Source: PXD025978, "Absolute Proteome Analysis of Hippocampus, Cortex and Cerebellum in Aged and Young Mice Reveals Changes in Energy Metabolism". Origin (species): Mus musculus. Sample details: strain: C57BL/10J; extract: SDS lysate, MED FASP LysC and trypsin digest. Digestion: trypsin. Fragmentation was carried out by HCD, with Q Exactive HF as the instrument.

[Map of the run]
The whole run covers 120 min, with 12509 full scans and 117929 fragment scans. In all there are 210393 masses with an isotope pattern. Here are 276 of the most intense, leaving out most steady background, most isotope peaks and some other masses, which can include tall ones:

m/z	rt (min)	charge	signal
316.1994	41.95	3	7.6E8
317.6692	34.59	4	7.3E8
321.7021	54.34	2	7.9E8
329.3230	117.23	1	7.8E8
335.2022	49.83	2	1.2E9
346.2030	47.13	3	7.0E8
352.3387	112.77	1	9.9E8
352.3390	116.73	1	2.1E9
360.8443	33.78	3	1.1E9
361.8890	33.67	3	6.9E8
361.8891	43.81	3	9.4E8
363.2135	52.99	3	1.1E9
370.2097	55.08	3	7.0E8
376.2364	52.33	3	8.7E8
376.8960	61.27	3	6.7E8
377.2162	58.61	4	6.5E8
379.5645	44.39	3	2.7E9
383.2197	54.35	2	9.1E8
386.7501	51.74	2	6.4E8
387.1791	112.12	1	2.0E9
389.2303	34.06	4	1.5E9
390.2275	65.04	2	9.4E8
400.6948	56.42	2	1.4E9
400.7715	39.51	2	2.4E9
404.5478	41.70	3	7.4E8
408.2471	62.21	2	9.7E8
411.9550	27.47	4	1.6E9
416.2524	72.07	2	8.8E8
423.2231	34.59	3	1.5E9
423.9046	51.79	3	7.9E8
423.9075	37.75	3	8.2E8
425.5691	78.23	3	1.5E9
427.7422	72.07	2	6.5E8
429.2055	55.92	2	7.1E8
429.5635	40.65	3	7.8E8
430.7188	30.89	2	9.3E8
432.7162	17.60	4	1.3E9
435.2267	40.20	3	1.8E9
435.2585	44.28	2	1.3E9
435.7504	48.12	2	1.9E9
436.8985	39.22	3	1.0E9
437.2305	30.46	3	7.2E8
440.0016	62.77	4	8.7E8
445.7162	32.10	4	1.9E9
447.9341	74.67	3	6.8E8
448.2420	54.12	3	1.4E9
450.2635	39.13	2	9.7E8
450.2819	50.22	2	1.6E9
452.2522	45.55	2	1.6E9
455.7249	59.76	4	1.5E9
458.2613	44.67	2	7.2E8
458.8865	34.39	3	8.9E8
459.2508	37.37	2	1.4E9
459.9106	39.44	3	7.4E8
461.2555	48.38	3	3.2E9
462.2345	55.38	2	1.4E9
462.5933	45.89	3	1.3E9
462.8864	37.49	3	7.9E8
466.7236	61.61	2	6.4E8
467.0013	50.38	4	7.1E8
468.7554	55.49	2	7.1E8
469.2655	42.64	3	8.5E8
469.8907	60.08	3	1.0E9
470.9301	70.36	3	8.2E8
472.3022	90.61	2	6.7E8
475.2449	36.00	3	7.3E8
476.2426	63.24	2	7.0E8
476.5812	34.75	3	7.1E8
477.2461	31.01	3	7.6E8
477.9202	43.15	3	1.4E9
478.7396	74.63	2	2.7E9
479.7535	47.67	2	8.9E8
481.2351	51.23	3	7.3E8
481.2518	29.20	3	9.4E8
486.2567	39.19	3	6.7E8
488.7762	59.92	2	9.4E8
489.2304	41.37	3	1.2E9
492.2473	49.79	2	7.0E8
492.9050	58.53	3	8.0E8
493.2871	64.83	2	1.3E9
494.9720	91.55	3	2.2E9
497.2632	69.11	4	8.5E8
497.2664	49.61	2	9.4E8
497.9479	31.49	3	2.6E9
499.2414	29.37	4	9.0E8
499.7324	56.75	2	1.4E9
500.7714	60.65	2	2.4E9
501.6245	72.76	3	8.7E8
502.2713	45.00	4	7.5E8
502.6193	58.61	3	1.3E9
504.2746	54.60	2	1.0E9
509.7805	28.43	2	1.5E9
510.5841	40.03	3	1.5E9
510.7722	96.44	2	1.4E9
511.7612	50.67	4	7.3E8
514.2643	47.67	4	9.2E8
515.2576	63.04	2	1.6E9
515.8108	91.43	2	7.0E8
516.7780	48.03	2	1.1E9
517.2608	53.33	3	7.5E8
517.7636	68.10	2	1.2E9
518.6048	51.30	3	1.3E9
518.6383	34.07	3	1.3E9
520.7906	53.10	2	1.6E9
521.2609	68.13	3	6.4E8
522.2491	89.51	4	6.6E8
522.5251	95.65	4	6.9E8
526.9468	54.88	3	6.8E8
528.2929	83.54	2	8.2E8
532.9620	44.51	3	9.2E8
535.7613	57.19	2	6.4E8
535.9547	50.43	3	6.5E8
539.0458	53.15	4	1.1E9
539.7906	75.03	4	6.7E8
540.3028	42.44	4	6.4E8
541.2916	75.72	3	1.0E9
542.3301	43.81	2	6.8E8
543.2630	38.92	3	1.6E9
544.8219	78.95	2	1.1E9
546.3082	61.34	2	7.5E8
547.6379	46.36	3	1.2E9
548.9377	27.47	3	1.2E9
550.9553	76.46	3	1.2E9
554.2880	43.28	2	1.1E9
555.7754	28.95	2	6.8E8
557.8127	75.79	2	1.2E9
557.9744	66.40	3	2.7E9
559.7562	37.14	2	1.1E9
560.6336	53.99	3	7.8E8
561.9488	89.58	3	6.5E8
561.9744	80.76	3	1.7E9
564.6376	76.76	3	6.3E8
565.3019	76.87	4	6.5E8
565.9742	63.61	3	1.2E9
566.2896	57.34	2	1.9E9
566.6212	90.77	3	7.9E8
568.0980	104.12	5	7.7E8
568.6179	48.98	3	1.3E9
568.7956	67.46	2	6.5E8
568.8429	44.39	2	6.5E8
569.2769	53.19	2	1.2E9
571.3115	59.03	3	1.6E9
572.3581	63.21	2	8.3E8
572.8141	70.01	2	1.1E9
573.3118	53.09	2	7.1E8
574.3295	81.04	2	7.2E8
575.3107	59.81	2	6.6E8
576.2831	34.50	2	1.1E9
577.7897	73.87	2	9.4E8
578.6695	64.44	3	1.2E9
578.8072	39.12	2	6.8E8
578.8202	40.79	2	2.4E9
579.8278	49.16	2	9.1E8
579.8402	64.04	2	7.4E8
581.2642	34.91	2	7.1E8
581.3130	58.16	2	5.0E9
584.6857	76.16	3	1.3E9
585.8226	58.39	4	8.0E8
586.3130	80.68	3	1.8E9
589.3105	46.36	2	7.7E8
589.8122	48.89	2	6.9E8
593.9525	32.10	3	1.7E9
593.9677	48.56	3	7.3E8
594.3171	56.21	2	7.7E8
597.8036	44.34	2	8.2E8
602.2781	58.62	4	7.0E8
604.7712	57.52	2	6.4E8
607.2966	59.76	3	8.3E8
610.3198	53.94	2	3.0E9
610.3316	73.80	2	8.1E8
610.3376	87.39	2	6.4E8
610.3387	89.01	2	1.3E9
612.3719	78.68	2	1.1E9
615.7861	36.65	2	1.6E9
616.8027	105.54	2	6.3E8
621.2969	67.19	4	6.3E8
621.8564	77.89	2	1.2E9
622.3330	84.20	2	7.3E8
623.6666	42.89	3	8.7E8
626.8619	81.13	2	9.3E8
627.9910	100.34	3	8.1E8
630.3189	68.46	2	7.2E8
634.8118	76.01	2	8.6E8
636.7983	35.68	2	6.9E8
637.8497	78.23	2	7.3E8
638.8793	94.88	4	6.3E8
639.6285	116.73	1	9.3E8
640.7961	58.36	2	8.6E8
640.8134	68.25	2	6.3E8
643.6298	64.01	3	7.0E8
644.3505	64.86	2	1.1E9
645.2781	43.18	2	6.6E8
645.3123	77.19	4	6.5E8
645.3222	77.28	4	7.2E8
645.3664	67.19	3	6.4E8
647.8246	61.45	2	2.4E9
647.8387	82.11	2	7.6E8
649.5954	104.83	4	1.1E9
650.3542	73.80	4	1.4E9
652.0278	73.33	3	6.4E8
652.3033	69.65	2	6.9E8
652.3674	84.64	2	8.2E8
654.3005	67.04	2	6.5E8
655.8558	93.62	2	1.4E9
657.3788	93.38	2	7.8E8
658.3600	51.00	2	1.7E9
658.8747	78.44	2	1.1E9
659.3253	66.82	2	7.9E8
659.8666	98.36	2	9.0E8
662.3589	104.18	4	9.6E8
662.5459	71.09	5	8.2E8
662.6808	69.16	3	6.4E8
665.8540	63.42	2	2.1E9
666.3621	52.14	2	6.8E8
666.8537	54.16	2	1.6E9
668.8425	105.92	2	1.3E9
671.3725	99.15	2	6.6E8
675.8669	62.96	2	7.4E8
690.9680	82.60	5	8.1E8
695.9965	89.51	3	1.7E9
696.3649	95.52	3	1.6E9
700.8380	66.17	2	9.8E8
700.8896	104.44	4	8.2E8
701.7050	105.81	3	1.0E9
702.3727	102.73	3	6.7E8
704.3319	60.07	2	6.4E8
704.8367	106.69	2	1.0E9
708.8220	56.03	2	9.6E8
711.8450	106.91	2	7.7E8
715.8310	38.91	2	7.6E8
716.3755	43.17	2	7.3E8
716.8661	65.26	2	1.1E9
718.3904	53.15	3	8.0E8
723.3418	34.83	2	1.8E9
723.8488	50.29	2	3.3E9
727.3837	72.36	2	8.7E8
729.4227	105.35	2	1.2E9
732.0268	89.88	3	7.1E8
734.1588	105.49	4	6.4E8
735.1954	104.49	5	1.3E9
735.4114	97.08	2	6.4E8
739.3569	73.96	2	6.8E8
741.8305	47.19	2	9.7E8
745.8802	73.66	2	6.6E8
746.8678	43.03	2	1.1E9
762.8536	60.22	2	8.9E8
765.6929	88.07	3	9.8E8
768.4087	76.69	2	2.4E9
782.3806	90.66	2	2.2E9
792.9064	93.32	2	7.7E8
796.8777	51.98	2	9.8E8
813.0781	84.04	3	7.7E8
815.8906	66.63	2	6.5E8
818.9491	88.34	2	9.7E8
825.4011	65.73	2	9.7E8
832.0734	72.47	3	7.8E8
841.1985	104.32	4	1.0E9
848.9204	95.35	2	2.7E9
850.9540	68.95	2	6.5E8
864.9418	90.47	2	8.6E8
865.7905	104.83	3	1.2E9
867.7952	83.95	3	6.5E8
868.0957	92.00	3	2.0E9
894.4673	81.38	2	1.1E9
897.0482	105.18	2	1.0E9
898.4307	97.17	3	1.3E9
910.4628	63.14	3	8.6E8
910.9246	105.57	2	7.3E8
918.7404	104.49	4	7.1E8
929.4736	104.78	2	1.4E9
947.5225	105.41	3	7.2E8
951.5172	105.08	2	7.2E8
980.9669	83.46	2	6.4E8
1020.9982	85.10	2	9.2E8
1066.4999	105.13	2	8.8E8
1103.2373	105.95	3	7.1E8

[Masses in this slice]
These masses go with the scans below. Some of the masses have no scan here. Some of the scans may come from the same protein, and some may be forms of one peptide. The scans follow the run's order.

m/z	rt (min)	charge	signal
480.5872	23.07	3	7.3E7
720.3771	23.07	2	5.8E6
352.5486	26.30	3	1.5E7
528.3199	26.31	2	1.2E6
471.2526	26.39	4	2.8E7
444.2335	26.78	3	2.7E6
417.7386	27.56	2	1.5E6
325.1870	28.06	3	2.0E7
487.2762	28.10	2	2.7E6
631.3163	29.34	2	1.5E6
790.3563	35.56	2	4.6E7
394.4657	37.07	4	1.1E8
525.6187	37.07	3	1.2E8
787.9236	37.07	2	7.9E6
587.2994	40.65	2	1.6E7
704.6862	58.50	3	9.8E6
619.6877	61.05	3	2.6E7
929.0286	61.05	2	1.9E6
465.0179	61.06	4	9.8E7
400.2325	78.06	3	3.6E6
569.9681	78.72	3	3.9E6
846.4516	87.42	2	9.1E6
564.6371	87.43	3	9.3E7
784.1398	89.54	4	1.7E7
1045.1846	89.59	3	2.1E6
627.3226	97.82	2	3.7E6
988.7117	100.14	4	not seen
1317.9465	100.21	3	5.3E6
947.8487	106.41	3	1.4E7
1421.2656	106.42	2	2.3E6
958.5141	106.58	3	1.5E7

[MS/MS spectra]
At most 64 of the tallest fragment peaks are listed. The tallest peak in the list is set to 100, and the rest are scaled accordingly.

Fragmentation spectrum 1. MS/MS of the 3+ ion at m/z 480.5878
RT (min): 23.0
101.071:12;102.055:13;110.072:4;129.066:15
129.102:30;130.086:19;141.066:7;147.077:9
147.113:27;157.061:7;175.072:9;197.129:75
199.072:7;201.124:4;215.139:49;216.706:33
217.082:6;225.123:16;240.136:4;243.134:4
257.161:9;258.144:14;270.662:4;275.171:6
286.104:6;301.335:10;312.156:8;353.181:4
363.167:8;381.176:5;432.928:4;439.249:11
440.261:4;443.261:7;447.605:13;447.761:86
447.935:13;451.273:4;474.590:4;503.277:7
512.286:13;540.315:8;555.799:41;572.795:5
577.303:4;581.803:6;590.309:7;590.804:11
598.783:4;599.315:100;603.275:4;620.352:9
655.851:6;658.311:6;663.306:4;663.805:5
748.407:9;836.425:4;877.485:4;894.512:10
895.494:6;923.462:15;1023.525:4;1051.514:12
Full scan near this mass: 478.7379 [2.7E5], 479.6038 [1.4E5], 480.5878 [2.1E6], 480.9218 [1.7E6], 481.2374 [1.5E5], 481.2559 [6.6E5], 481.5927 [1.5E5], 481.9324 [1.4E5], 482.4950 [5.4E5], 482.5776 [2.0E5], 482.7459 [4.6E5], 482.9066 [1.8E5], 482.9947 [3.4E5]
Proposed sequence: ELSSEPRTPPAQK
Probability correct: 0.99
Alternatives: none in contention
Ion assignments:
101.071 Q immonium
102.055 a1+
129.102 y1-H2O+
130.086 y1-NH3+
147.077 internal SS-CO
147.113 y1+
157.061 internal SS-H2O
175.072 internal SS
199.072 internal SE-H2O
201.124 internal LS
215.139 a2+
217.082 internal SE
225.123 b2-H2O+
243.134 b2+
257.161 y2-H2O+
258.144 y2-NH3+
270.662 y5++
275.171 y2+
312.156 b3-H2O+
439.249 y8-NH3++
443.261 y4+
447.761 y8++
503.277 y9-H2O++
512.286 y9++
540.315 y5+
555.799 y10++
590.309 y11-H2O++
590.804 y11-NH3++
599.315 y11++
620.352 internal PRTPPA
655.851 y12++
877.485 y8-NH3+
894.512 y8+

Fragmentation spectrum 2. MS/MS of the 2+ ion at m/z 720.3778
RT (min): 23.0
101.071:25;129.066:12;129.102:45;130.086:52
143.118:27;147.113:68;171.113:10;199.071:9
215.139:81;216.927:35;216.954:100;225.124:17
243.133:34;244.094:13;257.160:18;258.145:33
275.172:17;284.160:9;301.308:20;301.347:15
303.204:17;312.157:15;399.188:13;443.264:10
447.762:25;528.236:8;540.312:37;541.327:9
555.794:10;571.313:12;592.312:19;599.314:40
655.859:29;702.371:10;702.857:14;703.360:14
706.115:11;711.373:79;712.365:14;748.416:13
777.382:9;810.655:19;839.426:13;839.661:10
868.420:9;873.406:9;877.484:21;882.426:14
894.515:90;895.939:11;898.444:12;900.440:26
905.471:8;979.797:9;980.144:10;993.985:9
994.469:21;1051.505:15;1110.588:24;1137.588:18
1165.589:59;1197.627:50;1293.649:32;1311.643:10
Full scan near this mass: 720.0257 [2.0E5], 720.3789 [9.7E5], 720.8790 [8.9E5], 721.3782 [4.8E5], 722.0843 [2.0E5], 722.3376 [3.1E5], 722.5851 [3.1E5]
The same neutral mass as scan 1, in a different charge state and at about the same time. The peaks in common include scan 1's y2+, y4+, y5+, y8+, y8++, y10++, y11++ and y12++.
Proposed sequence: ELSSEPRTPPAQK
Probability correct: 0.99
Alternatives: none in contention
Ion assignments:
101.071 Q immonium
129.102 y1-H2O+
130.086 y1-NH3+
147.113 y1+
215.139 a2+
225.124 b2-H2O+
243.133 b2+
257.160 y2-H2O+
258.145 y2-NH3+
275.172 y2+
312.157 b3-H2O+
399.188 b4-H2O+
443.264 y4+
447.762 y8++
528.236 b5-H2O+
540.312 y5+
555.794 y10++
599.314 y11++
655.859 y12++
711.373 prec-H2O++
877.484 y8-NH3+
882.426 b8-H2O+
894.515 y8+
900.440 b8+
1110.588 y10+
1137.588 a11+
1165.589 b11+
1197.627 y11+
1293.649 b12+

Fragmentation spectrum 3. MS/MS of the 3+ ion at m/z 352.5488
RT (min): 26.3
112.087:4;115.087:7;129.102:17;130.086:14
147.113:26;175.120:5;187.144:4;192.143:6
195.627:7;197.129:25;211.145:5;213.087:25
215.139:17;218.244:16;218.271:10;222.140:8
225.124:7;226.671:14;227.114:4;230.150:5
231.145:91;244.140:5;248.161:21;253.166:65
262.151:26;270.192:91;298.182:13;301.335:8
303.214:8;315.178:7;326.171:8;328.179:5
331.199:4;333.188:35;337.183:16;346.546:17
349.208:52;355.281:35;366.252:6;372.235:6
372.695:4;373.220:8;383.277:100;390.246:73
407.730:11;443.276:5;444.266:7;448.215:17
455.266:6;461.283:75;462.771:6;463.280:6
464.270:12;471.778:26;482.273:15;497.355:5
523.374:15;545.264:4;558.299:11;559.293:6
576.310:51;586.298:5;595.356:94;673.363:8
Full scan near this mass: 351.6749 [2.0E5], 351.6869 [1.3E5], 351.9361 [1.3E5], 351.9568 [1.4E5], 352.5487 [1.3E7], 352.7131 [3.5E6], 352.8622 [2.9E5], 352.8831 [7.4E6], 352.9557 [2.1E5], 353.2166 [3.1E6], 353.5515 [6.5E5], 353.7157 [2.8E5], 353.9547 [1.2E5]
Proposed sequence: LRLPDASRK
Probability correct: 0.99
Alternatives: none in contention
Ion assignments:
112.087 R-NH3 immonium
129.102 y1-H2O+
130.086 y1-NH3+
147.113 y1+
192.143 b3++
195.627 y3++
211.145 internal LP
213.087 internal PD
222.140 y4-H2O++
225.124 y6+++
231.145 y4++
244.140 internal SR
253.166 b2-NH3+
270.192 b2+
298.182 b5++
303.214 y2+
315.178 internal ASR
326.171 internal LPD
328.179 y6-H2O++
337.183 y6++
346.546 prec-H2O+++
355.281 a3+
366.252 b3-NH3+
372.235 y3-H2O+
373.220 y3-NH3+
383.277 b3+
390.246 y3+
443.276 y4-H2O+
455.266 b8++
461.283 y4+
462.771 y8-H2O++
471.778 y8++
482.273 internal RLPD
558.299 y5-H2O+
576.310 y5+
595.356 b5+
673.363 y6+

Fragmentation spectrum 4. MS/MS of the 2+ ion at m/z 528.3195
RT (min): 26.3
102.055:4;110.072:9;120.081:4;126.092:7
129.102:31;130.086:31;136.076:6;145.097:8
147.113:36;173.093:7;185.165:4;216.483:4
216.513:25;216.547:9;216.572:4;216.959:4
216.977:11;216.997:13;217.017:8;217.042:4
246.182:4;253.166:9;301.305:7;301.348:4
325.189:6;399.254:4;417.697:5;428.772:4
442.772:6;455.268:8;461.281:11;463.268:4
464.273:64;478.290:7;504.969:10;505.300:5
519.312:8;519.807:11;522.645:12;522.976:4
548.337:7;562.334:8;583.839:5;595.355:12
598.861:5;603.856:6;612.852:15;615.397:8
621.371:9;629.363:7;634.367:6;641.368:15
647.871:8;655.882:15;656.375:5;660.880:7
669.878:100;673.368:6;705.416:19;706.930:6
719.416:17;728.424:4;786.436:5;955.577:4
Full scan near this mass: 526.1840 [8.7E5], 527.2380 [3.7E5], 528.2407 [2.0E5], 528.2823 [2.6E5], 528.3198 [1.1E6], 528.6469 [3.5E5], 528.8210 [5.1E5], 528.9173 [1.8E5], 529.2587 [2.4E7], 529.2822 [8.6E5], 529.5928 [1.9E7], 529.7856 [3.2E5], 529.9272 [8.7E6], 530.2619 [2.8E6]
The same neutral mass as scan 3, in a different charge state and at about the same time. Recurring here: that scan's b5+, b8++, y1+, y4+ and y6+.
Proposed sequence: LRLPDASRK
Probability correct: 0.95
Alternatives: none in contention
Ion assignments:
129.102 y1-H2O+
130.086 y1-NH3+
147.113 y1+
253.166 b2-NH3+
325.189 b6-NH3++
455.268 b8++
461.281 y4+
463.268 y8-NH3++
519.312 prec-H2O++
519.807 prec-NH3++
595.355 b5+
673.368 y6+
786.436 y7+

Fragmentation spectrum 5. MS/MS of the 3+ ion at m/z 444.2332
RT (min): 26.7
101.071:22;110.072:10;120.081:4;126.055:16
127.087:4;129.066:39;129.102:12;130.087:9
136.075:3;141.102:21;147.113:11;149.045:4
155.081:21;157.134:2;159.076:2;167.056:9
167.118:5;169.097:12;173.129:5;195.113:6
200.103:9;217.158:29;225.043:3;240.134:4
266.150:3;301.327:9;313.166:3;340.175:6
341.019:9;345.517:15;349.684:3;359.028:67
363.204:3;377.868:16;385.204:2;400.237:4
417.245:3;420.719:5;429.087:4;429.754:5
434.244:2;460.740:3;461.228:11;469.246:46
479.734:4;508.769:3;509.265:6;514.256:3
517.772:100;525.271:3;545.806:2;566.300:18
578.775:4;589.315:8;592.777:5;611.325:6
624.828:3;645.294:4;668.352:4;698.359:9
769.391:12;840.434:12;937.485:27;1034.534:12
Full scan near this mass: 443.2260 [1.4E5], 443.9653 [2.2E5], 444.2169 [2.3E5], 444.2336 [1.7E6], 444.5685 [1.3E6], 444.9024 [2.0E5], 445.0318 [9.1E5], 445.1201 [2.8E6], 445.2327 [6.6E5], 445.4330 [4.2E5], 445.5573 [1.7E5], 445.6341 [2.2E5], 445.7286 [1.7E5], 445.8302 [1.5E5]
Proposed sequence: GAAPPPAASGHREL
Probability correct: 0.99
Alternatives: none in contention
Ion assignments:
101.071 a2+
110.072 H immonium
129.066 b2+
141.102 internal AP-CO
159.076 internal AS
167.118 internal PP-CO
169.097 internal AP
195.113 internal PP
200.103 b3+
240.134 internal AAP
266.150 internal APP
349.684 y6++
363.204 internal APPP
377.868 y11+++
385.204 y7++
417.245 y3+
420.719 y8++
469.246 y9++
508.769 y10-H2O++
517.772 y10++
566.300 y11++
611.325 y5+
698.359 y6+
769.391 y7+
840.434 y8+
937.485 y9+
1034.534 y10+

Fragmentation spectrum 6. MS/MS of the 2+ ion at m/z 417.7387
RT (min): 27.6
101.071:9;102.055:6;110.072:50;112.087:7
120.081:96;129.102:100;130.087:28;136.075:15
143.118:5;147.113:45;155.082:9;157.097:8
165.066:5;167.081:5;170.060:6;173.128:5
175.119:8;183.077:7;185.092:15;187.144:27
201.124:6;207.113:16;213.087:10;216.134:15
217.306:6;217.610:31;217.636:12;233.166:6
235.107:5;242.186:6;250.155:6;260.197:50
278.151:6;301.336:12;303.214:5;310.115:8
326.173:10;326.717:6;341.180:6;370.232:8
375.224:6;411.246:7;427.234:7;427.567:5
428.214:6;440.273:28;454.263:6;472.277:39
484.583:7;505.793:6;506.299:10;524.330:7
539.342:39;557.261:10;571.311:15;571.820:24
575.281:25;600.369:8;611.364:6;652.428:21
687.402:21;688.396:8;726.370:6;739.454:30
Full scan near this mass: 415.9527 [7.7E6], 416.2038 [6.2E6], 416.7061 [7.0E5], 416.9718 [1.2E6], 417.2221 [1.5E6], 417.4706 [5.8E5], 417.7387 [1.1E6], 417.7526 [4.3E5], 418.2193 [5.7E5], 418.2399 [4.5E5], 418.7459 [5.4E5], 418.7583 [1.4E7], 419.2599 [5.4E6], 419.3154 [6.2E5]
Proposed sequence: FSKPDLK
Probability correct: 0.99
Alternatives: none in contention
Ion assignments:
120.081 F immonium
129.102 y1-H2O+
130.087 y1-NH3+
147.113 y1+
207.113 a2+
235.107 b2+
242.186 y2-H2O+
260.197 y2+
326.173 internal PDL
341.180 internal KPD
375.224 y3+
428.214 internal SKPD
454.263 y4-H2O+
472.277 y4+
575.281 b5+
600.369 y5+
687.402 y6+

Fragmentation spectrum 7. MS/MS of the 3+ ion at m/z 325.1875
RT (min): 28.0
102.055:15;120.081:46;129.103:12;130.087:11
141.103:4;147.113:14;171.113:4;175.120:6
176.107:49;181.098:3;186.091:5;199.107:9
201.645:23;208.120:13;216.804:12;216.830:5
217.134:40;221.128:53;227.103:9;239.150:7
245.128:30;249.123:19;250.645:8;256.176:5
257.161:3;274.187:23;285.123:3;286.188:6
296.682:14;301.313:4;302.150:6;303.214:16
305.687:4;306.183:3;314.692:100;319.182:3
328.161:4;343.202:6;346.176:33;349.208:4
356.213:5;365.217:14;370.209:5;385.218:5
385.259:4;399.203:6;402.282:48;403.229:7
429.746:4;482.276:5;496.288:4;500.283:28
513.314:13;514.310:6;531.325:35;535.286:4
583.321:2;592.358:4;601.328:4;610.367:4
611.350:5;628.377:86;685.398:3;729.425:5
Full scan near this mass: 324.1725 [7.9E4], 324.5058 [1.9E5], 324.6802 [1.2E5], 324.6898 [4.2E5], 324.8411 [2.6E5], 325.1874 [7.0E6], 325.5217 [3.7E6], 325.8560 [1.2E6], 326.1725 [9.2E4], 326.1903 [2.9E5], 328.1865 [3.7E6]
Proposed sequence: PFTPEVRK
Probability correct: 0.99
Alternatives: none in contention
Ion assignments:
102.055 E immonium
120.081 F immonium
129.103 y1-H2O+
130.087 y1-NH3+
147.113 y1+
171.113 internal TP-CO
181.098 internal TP-H2O
199.107 internal TP
201.645 y3++
217.134 a2+
221.128 internal FT-CO
227.103 internal PE
245.128 b2+
249.123 internal FT
256.176 internal VR
257.161 y4-H2O++
286.188 y2-NH3+
303.214 y2+
305.687 y5-H2O++
306.183 y5-NH3++
314.692 y5++
319.182 prec-H2O+++
346.176 b3+
356.213 y6-H2O++
365.217 y6++
385.218 internal EVR
385.259 y3-NH3+
402.282 y3+
429.746 y7-H2O++
513.314 y4-H2O+
531.325 y4+
610.367 y5-H2O+
611.350 y5-NH3+
628.377 y5+
729.425 y6+

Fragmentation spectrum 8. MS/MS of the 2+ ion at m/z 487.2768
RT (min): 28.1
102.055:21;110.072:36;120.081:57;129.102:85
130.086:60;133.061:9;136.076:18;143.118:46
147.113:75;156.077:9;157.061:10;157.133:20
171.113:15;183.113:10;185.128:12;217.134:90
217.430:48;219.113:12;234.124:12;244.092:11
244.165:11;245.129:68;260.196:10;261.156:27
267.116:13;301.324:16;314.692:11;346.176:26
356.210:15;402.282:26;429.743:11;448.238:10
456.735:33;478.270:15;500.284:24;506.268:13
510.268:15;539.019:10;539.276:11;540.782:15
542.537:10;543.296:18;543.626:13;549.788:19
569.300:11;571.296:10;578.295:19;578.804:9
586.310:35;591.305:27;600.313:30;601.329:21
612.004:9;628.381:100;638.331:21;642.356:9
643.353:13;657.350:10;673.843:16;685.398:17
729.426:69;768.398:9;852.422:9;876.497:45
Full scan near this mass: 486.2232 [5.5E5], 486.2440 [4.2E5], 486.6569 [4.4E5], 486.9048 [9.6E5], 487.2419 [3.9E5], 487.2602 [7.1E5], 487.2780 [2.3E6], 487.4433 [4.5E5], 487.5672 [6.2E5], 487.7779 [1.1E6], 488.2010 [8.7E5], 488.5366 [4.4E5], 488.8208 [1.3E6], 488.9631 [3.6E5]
The same neutral mass as scan 7, at another charge and at about the same time. Recurring here: scan 7's b2+, b3+, y1+, y3+, y5+, y5++ and y6+.
Proposed sequence: PFTPEVRK
Probability correct: 0.95
Alternatives: none in contention
Ion assignments:
102.055 E immonium
120.081 F immonium
129.102 y1-H2O+
130.086 y1-NH3+
147.113 y1+
217.134 a2+
245.129 b2+
314.692 y5++
346.176 b3+
356.210 y6-H2O++
402.282 y3+
429.743 y7-H2O++
478.270 prec-H2O++
628.381 y5+
729.426 y6+
876.497 y7+

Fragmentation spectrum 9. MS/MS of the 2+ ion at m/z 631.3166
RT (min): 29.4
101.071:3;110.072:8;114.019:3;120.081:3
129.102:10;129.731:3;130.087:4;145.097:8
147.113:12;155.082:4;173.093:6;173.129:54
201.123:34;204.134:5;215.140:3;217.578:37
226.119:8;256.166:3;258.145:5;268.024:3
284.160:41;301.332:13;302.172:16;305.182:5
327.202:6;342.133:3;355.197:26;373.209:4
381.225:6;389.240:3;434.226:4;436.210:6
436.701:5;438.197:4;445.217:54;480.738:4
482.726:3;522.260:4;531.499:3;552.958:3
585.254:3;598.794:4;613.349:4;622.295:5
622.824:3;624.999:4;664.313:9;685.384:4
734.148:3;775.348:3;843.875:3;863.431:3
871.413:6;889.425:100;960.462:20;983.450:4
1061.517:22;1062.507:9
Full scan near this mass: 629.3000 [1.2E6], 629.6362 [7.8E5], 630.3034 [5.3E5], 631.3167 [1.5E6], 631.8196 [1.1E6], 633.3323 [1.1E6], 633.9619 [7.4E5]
Proposed sequence: SLTAPQTEETGK
Probability correct: 0.99
Alternatives: none in contention
Ion assignments:
101.071 Q immonium
129.102 y1-H2O+
130.087 y1-NH3+
145.097 internal TA-CO
147.113 y1+
155.082 internal TA-H2O
173.093 internal TA
173.129 a2+
201.123 b2+
204.134 y2+
215.140 internal LT
226.119 internal PQ
284.160 b3-H2O+
302.172 b3+
305.182 y3+
355.197 b4-H2O+
373.209 b4+
434.226 y4+
436.210 y8-H2O++
436.701 y8-NH3++
445.217 y8++
480.738 y9++
522.260 y10-H2O++
585.254 internal PQTEE
664.313 y6+
775.348 y7-NH3+
871.413 y8-H2O+
889.425 y8+
960.462 y9+
1061.517 y10+

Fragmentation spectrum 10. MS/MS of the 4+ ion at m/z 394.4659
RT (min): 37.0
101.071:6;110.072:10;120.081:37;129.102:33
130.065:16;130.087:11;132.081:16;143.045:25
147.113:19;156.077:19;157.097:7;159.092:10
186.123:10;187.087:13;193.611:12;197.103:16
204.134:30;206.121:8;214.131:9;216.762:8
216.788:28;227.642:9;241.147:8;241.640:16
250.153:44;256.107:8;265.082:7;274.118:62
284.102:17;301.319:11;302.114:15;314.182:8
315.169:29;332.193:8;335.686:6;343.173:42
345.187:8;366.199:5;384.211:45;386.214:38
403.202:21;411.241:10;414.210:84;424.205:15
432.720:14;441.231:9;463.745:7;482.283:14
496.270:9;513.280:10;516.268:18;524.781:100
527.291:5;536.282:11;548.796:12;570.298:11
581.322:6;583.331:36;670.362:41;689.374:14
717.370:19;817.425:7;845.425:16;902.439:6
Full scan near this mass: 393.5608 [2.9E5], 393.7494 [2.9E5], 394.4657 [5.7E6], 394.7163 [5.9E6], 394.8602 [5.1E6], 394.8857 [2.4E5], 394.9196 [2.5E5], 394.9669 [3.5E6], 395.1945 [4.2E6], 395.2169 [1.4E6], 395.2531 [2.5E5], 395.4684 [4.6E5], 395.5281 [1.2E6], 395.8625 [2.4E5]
Proposed sequence: GREALGGRELGFQGK
Probability correct: 0.99
Alternatives: none in contention
Ion assignments:
101.071 Q immonium
120.081 F immonium
129.102 y1-H2O+
130.087 y1-NH3+
147.113 y1+
186.123 y2-H2O+
197.103 b2-NH3+
204.134 y2+
214.131 b2+
314.182 y3-H2O+
315.169 y3-NH3+
332.193 y3+
343.173 b3+
366.199 b11+++
386.214 a4+
414.210 b4+
463.745 b9++
496.270 y9++
516.268 y10-NH3++
524.781 y10++
527.291 b5+
536.282 y5+
548.796 b11++
581.322 y11++

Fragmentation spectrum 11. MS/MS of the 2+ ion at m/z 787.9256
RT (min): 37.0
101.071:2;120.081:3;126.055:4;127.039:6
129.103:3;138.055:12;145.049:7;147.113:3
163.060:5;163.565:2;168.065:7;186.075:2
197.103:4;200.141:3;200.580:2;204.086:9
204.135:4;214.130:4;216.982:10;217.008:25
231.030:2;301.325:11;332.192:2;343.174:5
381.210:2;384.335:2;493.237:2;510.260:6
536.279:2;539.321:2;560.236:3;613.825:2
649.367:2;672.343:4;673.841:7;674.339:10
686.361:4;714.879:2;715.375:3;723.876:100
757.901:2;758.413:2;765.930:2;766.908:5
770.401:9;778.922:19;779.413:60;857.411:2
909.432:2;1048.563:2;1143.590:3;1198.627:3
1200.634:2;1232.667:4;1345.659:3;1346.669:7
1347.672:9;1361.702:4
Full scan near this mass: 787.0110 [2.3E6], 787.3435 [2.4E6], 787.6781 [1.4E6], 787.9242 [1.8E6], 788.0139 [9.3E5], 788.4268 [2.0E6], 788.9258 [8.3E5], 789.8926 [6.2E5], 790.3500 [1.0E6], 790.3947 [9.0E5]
The same neutral mass as scan 10, in a different charge state and at about the same time. Shared peaks include that scan's b2+, b3+, y1+, y2+, y3+ and y5+.
Proposed sequence: GREALGGRELGFQGK
Probability correct: 0.99
Alternatives: none in contention
Ion assignments:
101.071 Q immonium
120.081 F immonium
129.103 y1-H2O+
147.113 y1+
197.103 b2-NH3+
204.135 y2+
214.130 b2+
332.192 y3+
343.174 b3+
510.260 b5-NH3+
536.279 y5+
613.825 b12-NH3++
649.367 y6+
686.361 b13++
714.879 b14++
715.375 b14++ 13C
778.922 prec-H2O++
779.413 prec-NH3++
1048.563 y10+
1232.667 y12+
1361.702 y13+

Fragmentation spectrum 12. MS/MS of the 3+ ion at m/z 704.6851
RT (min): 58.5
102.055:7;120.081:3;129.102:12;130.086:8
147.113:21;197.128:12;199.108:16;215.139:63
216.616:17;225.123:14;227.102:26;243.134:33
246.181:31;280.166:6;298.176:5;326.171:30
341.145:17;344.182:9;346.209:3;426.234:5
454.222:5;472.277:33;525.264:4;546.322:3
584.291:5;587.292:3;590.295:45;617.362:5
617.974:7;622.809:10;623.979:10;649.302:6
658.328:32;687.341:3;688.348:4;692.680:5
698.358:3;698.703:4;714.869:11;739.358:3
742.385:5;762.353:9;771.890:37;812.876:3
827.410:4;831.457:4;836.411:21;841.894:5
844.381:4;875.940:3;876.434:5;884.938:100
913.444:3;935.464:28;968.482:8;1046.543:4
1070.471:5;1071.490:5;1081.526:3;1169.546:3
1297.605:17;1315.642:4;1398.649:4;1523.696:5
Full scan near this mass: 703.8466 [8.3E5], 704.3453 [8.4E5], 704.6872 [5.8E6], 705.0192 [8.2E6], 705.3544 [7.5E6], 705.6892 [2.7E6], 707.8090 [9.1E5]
Proposed sequence: ELTPENIAAAREESEPEVK
Probability correct: 0.99
Alternatives: none in contention
Ion assignments:
102.055 a1+
129.102 y1-H2O+
130.086 y1-NH3+
147.113 y1+
199.108 internal TP
215.139 a2+
225.123 b2-H2O+
227.102 internal PE
243.134 b2+
246.181 y2+
326.171 b3-H2O+
341.145 internal PEN
344.182 b3+
472.277 y4+
525.264 internal PENIA
584.291 y5-NH3+
587.292 y10++
590.295 y16+++
622.809 y11++
623.979 y17+++
658.328 y12++
688.348 y6+
714.869 y13++
771.890 y14++
827.410 y15-H2O++
836.411 y15++
875.940 y16-H2O++
876.434 y16-H2O++ 13C
884.938 y16++
935.464 y17++
1315.642 y12+

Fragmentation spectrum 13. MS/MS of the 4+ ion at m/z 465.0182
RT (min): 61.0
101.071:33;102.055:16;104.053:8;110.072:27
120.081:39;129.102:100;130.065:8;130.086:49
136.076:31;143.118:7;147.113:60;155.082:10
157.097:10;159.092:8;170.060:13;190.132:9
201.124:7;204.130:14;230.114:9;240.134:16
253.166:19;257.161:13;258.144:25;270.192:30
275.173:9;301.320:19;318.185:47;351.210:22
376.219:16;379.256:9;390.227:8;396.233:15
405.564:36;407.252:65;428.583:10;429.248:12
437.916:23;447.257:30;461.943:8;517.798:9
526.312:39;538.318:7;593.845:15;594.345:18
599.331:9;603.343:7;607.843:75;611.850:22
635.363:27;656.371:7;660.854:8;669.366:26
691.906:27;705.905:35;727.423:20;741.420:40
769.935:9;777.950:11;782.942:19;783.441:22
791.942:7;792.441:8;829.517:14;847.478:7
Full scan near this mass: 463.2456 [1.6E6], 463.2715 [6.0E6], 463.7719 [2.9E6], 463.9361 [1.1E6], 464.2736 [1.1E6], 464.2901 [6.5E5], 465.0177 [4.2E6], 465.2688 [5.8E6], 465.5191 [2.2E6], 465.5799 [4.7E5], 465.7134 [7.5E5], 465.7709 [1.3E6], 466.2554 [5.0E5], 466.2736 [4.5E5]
Proposed sequence: LRHLDFLRYPVATQK
Probability correct: 0.99
Alternatives: none in contention
Ion assignments:
101.071 Q immonium
110.072 H immonium
120.081 F immonium
129.102 y1-H2O+
130.086 y1-NH3+
136.076 Y immonium
147.113 y1+
204.130 b3++
230.114 internal TQ
253.166 b2-NH3+
257.161 y2-H2O+
258.144 y2-NH3+
270.192 b2+
275.173 y2+
318.185 b5++
351.210 b8+++
376.219 y3+
379.256 a3+
390.227 b3-NH3+
405.564 b9+++
407.252 b3+
429.248 y4-H2O+
437.916 b10+++
447.257 y4+
517.798 b8-NH3++
526.312 b8++
538.318 y9++
599.331 b9-NH3++
603.343 y10-NH3++
607.843 b9++
611.850 y10++
635.363 b5+
656.371 b10++
660.854 y11-NH3++
669.366 y11++
705.905 b11++
741.420 b12++
782.942 b13-H2O++
783.441 b13-H2O++ 13C
791.942 b13++
792.441 b13++ 13C

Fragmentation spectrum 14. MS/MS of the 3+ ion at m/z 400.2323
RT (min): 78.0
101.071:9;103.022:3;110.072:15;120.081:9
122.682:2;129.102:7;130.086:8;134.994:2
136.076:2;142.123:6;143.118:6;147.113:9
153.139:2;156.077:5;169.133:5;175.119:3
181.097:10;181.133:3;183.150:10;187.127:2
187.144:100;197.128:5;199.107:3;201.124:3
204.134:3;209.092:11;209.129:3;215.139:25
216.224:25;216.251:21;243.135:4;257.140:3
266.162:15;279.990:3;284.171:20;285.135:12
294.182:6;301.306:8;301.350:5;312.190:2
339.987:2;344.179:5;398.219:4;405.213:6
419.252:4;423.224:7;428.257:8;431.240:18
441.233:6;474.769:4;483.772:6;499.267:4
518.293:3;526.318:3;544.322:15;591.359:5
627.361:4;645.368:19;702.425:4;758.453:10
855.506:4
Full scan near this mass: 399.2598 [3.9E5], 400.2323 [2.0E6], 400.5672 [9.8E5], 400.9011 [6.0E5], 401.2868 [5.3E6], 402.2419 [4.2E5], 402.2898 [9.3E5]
Proposed sequence: TIEPLTLFHK
Probability correct: 0.99
Alternatives: none in contention
Ion assignments:
110.072 H immonium
120.081 F immonium
129.102 y1-H2O+
130.086 y1-NH3+
147.113 y1+
187.144 a2+
197.128 b2-H2O+
215.139 b2+
243.135 internal IE
257.140 internal FH-CO
266.162 y2-H2O+
284.171 y2+
285.135 internal FH
294.182 internal PLT-H2O
312.190 internal PLT
344.179 b3+
398.219 internal LFH
419.252 y7-H2O++
423.224 b4-H2O+
428.257 y7++
431.240 y3+
441.233 b4+
483.772 y8-H2O++
499.267 internal TLFH
544.322 y4+
627.361 y5-H2O+
645.368 y5+
758.453 y6+
855.506 y7+

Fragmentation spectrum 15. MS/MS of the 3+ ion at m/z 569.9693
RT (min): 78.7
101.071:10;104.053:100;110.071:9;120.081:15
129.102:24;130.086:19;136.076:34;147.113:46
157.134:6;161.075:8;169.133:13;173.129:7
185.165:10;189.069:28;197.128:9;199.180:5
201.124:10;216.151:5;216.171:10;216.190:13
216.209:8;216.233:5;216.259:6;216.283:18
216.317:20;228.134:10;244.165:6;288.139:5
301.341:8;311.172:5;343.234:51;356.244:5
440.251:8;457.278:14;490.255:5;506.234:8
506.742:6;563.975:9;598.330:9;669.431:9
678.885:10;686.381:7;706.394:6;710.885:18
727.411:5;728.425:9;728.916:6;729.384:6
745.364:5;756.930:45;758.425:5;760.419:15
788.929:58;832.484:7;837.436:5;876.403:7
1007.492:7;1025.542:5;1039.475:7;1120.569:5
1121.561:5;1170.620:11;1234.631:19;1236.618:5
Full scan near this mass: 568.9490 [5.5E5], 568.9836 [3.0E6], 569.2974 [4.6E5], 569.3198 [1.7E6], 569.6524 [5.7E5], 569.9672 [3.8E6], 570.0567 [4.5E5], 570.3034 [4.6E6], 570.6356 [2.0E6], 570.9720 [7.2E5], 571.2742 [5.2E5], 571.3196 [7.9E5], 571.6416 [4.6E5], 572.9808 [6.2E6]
Proposed sequence: MGVGRLDM[+15.9949]YVLNPVK
Probability correct: 0.99
Alternatives: none in contention
Ion assignments:
104.053 M immonium
129.102 y1-H2O+
130.086 y1-NH3+
136.076 Y immonium
147.113 y1+
161.075 a2+
169.133 internal PV-CO
189.069 b2+
197.128 internal PV
228.134 internal LN
288.139 b3+
311.172 internal NPV
343.234 y3+
440.251 y4-NH3+
457.278 y4+
669.431 y6+
678.885 y12-CH4SO++
710.885 y12++
728.425 y13-CH4SO++
756.930 y14-CH4SO++
760.419 y13++
788.929 y14++
832.484 y7+
876.403 b8+
1039.475 b9+

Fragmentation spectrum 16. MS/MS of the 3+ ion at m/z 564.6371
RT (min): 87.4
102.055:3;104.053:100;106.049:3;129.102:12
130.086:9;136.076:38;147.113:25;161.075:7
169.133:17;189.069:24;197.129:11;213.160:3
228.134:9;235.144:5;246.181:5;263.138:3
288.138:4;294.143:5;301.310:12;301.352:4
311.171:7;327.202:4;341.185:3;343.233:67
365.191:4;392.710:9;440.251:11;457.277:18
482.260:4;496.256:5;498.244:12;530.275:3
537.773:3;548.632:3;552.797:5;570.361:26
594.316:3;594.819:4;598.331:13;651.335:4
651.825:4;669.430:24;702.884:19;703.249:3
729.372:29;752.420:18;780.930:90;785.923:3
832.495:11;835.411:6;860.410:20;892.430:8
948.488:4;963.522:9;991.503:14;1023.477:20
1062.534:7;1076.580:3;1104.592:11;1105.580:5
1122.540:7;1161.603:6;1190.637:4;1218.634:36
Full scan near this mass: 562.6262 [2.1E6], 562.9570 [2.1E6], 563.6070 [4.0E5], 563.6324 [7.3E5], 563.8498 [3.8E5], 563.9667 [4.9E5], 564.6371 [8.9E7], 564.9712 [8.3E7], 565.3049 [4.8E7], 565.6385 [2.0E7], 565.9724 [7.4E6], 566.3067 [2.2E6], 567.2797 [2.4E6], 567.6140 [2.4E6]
Against scan 15, this peptide measures about 16.00 Da lighter. Recurring here: scan 15's b2+, b3+, y1+, y3+, y4+, y6+ and y7+. Shifted by that mass, divided by the ion's charge: that scan's b8+ to 860.410, b9+ to 1023.477, y12++ to 702.884, y13++ to 752.420, y14++ to 780.930.
Proposed sequence: MGVGRLDMYVLNPVK
Probability correct: 0.99
Alternatives: none in contention
Ion assignments:
104.053 M immonium
129.102 y1-H2O+
130.086 y1-NH3+
136.076 Y immonium
147.113 y1+
161.075 a2+
169.133 internal PV-CO
189.069 b2+
197.129 internal PV
213.160 internal VL
228.134 internal LN
235.144 internal YV-CO
246.181 y2+
263.138 internal YV
288.138 b3+
311.171 internal NPV
327.202 internal VLN
343.233 y3+
365.191 b7++
440.251 y4-NH3+
457.277 y4+
570.361 y5+
669.430 y6+
702.884 y12++
729.372 b7+
752.420 y13++
780.930 y14++
832.495 y7+
860.410 b8+
963.522 y8+
1023.477 b9+
1122.540 b10+

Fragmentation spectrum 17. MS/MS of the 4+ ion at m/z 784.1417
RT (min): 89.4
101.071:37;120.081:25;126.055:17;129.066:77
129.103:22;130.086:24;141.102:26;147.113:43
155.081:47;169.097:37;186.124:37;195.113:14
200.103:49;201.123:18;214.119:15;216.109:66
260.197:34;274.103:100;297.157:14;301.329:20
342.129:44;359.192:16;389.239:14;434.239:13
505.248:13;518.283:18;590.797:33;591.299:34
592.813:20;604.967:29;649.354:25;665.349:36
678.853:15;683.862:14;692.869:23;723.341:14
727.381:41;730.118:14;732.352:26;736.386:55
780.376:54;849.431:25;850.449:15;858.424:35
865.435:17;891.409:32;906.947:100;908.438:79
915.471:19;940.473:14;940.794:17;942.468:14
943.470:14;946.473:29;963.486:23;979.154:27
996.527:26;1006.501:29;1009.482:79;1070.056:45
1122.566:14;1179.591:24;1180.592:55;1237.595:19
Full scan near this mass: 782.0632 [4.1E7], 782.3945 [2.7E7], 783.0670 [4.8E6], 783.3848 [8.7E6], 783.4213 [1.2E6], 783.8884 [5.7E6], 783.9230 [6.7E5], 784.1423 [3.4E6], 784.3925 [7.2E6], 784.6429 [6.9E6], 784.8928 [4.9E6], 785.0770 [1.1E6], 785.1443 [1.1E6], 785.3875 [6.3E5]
Proposed sequence: GAAPPPAASGHRELALSSPEDLTQDFEELK
Probability correct: 0.90
Alternatives: none in contention
Ion assignments:
101.071 a2+
120.081 F immonium
129.066 b2+
129.103 y1-H2O+
130.086 y1-NH3+
141.102 internal AP-CO
147.113 y1+
169.097 internal AP
195.113 internal PP
200.103 b3+
201.123 internal LS
260.197 y2+
297.157 b4+
342.129 internal PED
359.192 internal ALSS
389.239 y3+
434.239 internal PPPAA
505.248 y8++
518.283 y4+
591.299 b13-H2O++
665.349 y5+
723.341 y12-H2O++
732.352 y12++
780.376 y6+
891.409 y7-NH3+
908.438 y7+
940.473 b20-NH3++
946.473 y26+++
1006.501 b21++
1009.482 y8+
1122.566 y9+
1237.595 y10+

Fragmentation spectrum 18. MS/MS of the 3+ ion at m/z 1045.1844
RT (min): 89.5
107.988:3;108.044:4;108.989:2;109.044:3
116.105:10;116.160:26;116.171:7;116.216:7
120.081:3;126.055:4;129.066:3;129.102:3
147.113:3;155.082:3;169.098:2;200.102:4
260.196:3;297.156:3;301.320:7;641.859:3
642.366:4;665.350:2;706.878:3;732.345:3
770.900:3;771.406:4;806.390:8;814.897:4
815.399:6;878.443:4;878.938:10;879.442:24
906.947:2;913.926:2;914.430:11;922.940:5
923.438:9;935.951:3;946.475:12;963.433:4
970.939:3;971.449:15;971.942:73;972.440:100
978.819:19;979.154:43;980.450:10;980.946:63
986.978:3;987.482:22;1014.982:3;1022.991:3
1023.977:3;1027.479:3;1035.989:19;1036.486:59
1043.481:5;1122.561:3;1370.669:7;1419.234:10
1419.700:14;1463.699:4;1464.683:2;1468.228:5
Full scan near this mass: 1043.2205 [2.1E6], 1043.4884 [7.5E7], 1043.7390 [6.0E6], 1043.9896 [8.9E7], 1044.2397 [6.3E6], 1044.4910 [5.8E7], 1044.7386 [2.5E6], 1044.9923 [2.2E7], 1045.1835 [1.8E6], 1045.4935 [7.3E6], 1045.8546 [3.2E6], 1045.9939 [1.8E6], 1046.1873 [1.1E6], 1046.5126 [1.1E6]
Same neutral mass as scan 17, at another charge and at about the same time. Recurring here: scan 17's b2+, b3+, b4+, y1+, y2+, y5+, y9+ and y12++.
Proposed sequence: GAAPPPAASGHRELALSSPEDLTQDFEELK
Probability correct: 0.90
Alternatives: none in contention
Ion assignments:
120.081 F immonium
129.066 b2+
129.102 y1-H2O+
147.113 y1+
200.102 b3+
260.196 y2+
297.156 b4+
665.350 y5+
732.345 y12++
914.430 b11+
978.819 y27+++
979.154 y27+++ 13C
1023.977 y18-NH3++
1122.561 y9+
1370.669 y25++
1463.699 y12+

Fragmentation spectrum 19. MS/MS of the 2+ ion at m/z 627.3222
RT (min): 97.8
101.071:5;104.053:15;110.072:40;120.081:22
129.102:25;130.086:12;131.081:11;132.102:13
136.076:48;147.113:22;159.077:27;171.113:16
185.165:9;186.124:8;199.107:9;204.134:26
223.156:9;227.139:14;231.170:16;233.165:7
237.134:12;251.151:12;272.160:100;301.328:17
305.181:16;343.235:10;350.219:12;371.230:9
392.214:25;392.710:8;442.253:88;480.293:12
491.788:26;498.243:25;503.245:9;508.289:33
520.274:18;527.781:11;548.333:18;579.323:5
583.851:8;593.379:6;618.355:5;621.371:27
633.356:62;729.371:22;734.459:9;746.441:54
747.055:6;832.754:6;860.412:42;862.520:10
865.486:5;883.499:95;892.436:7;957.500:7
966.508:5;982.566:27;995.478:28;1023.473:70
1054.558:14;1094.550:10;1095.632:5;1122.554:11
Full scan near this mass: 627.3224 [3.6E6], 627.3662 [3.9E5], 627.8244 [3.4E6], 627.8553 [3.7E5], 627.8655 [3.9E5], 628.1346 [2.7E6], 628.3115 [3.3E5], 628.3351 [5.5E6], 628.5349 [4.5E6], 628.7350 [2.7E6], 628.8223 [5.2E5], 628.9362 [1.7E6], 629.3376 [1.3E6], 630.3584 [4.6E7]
Compared with scan 16, this peptide measures about 438.26 Da lighter. Recurring here: scan 16's b7+, b8+ and b9+. Shifted by that mass: that scan's y5+ to 132.102 (y1+ here), y6+ to 231.170 (y2+ here).
Proposed sequence: MGVGRLDMYVL
Probability correct: 0.99
Alternatives: none in contention
Ion assignments:
104.053 M immonium
132.102 y1+
136.076 Y immonium
231.170 y2+
729.371 b7+
860.412 b8+
966.508 y8+
995.478 a9+
1023.473 b9+

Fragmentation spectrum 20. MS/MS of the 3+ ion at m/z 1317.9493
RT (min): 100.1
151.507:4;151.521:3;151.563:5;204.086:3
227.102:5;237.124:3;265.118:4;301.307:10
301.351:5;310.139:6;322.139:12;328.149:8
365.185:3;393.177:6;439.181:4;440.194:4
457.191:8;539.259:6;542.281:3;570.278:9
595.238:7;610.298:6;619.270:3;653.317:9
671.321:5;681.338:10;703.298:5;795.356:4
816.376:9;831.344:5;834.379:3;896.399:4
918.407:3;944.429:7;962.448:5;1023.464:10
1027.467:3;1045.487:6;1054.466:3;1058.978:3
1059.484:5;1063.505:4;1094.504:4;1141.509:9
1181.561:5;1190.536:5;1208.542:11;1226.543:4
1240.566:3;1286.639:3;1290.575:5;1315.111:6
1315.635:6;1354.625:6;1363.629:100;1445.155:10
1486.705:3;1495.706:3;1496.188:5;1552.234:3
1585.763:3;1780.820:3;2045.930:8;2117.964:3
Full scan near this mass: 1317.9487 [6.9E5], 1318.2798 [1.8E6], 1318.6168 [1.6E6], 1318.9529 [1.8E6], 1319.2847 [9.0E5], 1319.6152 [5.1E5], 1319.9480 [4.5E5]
Proposed sequence: TYGAPETELTYPPNMVAAPLAEEEHVSSATSITECDK
Probability correct: 0.99
Alternatives: none in contention
Ion assignments:
227.102 internal PE
237.124 a2+
265.118 b2+
310.139 internal PET-H2O
322.139 b3+
328.149 internal PET
393.177 b4+
440.194 y8-NH3++
457.191 internal PETE
570.278 internal PETEL
595.238 y5+
610.298 internal PPNMVA
619.270 b6+
671.321 internal PETELT
795.356 y7+
831.344 b8-H2O+
896.399 y8+
918.407 y17++
944.429 b9-H2O+
962.448 b9+
1023.464 y19++
1045.487 b10-H2O+
1054.466 y10+
1058.978 y20++
1059.484 y20++ 13C
1063.505 b10+
1094.504 y21++
1141.509 y11+
1208.542 b11-H2O+
1226.543 b11+
1240.566 y12+
1315.111 y25++
1354.625 y26-H2O++
1363.629 y26++
1445.155 y27++
1486.705 y28-H2O++
1495.706 y28++
1552.234 y29++
2045.930 y19+

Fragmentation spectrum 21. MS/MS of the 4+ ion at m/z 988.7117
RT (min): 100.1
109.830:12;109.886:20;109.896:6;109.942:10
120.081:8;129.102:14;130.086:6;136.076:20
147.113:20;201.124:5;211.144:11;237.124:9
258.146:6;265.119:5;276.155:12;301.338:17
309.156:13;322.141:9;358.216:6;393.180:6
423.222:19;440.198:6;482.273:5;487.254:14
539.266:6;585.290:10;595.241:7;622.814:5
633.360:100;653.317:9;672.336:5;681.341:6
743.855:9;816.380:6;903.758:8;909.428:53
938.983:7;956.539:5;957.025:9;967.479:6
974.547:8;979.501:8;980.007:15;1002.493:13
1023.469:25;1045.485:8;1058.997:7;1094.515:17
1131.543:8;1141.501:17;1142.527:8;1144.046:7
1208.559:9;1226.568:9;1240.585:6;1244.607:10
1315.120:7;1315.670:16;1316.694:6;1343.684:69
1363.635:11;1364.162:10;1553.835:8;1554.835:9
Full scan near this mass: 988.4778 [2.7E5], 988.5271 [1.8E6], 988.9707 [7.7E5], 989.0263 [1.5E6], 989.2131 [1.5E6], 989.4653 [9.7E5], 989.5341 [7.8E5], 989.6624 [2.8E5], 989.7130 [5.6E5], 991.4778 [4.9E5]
Same neutral mass as scan 20, in a different charge state and at about the same time. Recurring here: that scan's y5+, y11+, y12+, y19++, y20++, y21++, y25++ and y26++.
Proposed sequence: TYGAPETELTYPPNMVAAPLAEEEHVSSATSITECDK
Probability correct: 0.90
Alternatives: none in contention
Ion assignments:
129.102 y1-H2O+
130.086 y1-NH3+
136.076 Y immonium
147.113 y1+
237.124 a2+
265.119 b2+
309.156 internal PPN
322.141 b3+
393.180 b4+
440.198 y8-NH3++
539.266 internal PPNMV
595.241 y5+
909.428 y26+++
1023.469 y19++
1045.485 b10-H2O+
1058.997 y20++
1094.515 y21++
1141.501 y11+
1144.046 y22++
1208.559 b11-H2O+
1226.568 b11+
1240.585 y12+
1315.120 y25++
1363.635 y26++

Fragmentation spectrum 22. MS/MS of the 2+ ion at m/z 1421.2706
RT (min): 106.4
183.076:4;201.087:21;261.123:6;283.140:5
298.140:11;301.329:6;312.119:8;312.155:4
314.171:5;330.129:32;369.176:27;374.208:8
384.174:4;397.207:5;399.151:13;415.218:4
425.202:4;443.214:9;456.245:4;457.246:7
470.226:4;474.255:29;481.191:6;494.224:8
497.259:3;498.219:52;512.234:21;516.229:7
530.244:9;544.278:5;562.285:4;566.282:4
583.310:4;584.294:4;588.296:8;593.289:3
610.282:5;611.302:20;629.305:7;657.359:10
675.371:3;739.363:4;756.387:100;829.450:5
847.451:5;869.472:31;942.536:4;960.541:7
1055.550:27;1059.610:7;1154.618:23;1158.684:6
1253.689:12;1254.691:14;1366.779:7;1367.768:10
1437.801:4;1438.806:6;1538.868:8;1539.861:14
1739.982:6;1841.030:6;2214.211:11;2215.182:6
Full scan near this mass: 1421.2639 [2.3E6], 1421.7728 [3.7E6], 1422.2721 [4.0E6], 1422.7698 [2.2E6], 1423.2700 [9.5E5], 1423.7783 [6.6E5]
Proposed sequence: EAEISVPYLTSITALVVWLPANPTEK
Probability correct: 0.99
Alternatives: none in contention
Ion assignments:
183.076 b2-H2O+
201.087 b2+
261.123 internal PY
283.140 internal PAN
312.119 b3-H2O+
314.171 internal AEI
330.129 b3+
374.208 internal PYL
415.218 a4+
425.202 b4-H2O+
443.214 b4+
456.245 y4-H2O+
474.255 y4+
512.234 b5-H2O+
530.244 b5+
562.285 internal PYLTS
588.296 y5+
610.282 internal PANPTE
611.302 b6-H2O+
675.371 internal PYLTSI
739.363 y7-NH3+
756.387 y7+
869.472 y8+
1055.550 y9+
1154.618 y10+
1253.689 y11+
1254.691 y11+ 13C
1366.779 y12+
1437.801 y13+
1438.806 y13+ 13C
1538.868 y14+
1539.861 y14+ 13C

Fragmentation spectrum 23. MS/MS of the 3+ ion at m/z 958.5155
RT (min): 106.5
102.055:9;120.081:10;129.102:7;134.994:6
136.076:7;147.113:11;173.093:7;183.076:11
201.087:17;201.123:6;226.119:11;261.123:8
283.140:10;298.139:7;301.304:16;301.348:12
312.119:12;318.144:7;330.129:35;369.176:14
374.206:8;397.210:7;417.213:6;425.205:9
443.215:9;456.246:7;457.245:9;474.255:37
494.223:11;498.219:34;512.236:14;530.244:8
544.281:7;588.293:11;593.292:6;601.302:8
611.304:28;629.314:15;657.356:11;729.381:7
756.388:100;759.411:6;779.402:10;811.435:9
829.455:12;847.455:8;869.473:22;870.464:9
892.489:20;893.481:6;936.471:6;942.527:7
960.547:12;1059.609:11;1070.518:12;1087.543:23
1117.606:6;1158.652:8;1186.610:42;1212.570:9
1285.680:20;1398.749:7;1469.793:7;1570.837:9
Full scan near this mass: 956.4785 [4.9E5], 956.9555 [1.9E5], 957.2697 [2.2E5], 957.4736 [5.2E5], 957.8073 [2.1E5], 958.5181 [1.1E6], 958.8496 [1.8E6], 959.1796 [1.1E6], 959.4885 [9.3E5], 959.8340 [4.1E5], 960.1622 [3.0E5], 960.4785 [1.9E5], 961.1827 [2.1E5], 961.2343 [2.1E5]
Relative to scan 22, the neutral mass is about 32.00 Da heavier. The peaks in common include that scan's b2+, b3+, b4+, b5+, y4+, y5+, y7+ and y8+. Shifted by that mass: scan 22's y9+ to 1087.543, y10+ to 1186.610, y11+ to 1285.680, y12+ to 1398.749, y13+ to 1469.793.
Proposed sequence: EAEISVPYLTSITALVVW[+31.9898]LPANPTEK
Probability correct: 0.90
Alternatives: none in contention
Ion assignments:
102.055 a1+
129.102 y1-H2O+
136.076 Y immonium
147.113 y1+
173.093 a2+
183.076 b2-H2O+
201.087 b2+
201.123 internal IS
261.123 internal PY
283.140 internal PAN
312.119 b3-H2O+
318.144 internal VW[+31.9898]
330.129 b3+
374.206 internal PYL
417.213 internal VVW[+31.9898]
425.205 b4-H2O+
443.215 b4+
456.246 y4-H2O+
474.255 y4+
512.236 b5-H2O+
530.244 b5+
544.281 y9++
588.293 y5+
611.304 b6-H2O+
629.314 b6+
756.388 y7+
869.473 y8+
1070.518 y9-NH3+
1087.543 y9+
1186.610 y10+
1285.680 y11+
1398.749 y12+
1469.793 y13+
1570.837 y14+

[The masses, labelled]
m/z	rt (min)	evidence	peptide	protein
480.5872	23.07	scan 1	ELSSEPRTPPAQK	Map1a
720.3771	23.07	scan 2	ELSSEPRTPPAQK	Map1a
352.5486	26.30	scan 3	LRLPDASRK	Map1a
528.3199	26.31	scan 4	LRLPDASRK	Map1a
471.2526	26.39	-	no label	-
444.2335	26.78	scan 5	GAAPPPAASGHREL	Map1a
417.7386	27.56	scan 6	FSKPDLK	Map1a
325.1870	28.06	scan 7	PFTPEVRK	Map1a
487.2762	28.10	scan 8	PFTPEVRK	Map1a
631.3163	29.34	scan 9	SLTAPQTEETGK	Map1a
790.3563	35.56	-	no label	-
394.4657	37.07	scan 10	GREALGGRELGFQGK	Map1a
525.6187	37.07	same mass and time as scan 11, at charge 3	GREALGGRELGFQGK	Map1a
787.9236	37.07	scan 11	GREALGGRELGFQGK	Map1a
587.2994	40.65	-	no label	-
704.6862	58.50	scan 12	ELTPENIAAAREESEPEVK	Map1a
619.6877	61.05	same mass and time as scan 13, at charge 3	LRHLDFLRYPVATQK	Map1a
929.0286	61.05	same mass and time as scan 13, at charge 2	LRHLDFLRYPVATQK	Map1a
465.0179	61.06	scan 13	LRHLDFLRYPVATQK	Map1a
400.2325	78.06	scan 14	TIEPLTLFHK	Map1a
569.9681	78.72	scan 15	MGVGRLDM[+15.9949]YVLNPVK	Map1a
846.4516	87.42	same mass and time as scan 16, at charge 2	MGVGRLDMYVLNPVK	Map1a
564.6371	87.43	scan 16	MGVGRLDMYVLNPVK	Map1a
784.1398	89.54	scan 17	GAAPPPAASGHRELALSSPEDLTQDFEELK	Map1a
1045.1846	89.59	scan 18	GAAPPPAASGHRELALSSPEDLTQDFEELK	Map1a
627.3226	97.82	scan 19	MGVGRLDMYVL	Map1a
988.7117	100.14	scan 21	TYGAPETELTYPPNMVAAPLAEEEHVSSATSITECDK	Map1a
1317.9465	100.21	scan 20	TYGAPETELTYPPNMVAAPLAEEEHVSSATSITECDK	Map1a
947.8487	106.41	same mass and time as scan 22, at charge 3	EAEISVPYLTSITALVVWLPANPTEK	Map1a
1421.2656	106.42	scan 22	EAEISVPYLTSITALVVWLPANPTEK	Map1a
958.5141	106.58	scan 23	EAEISVPYLTSITALVVW[+31.9898]LPANPTEK	Map1a

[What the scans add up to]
- Scans 1, 2, 3, 4, 5, 6, 7, 8, 9, 10, 11, 12, 13, 14, 15, 16, 17, 18, 19, 20, 21, 22 and 23: 15 peptides of Microtubule-associated protein 1A (Map1a, Q9QYR6). These scans cover residues 143-151, 183-207, 236-261, 283-297, 459-473, 497-539, 631-649, 694-708, 800-836 and 852-863 of its 2776 residues.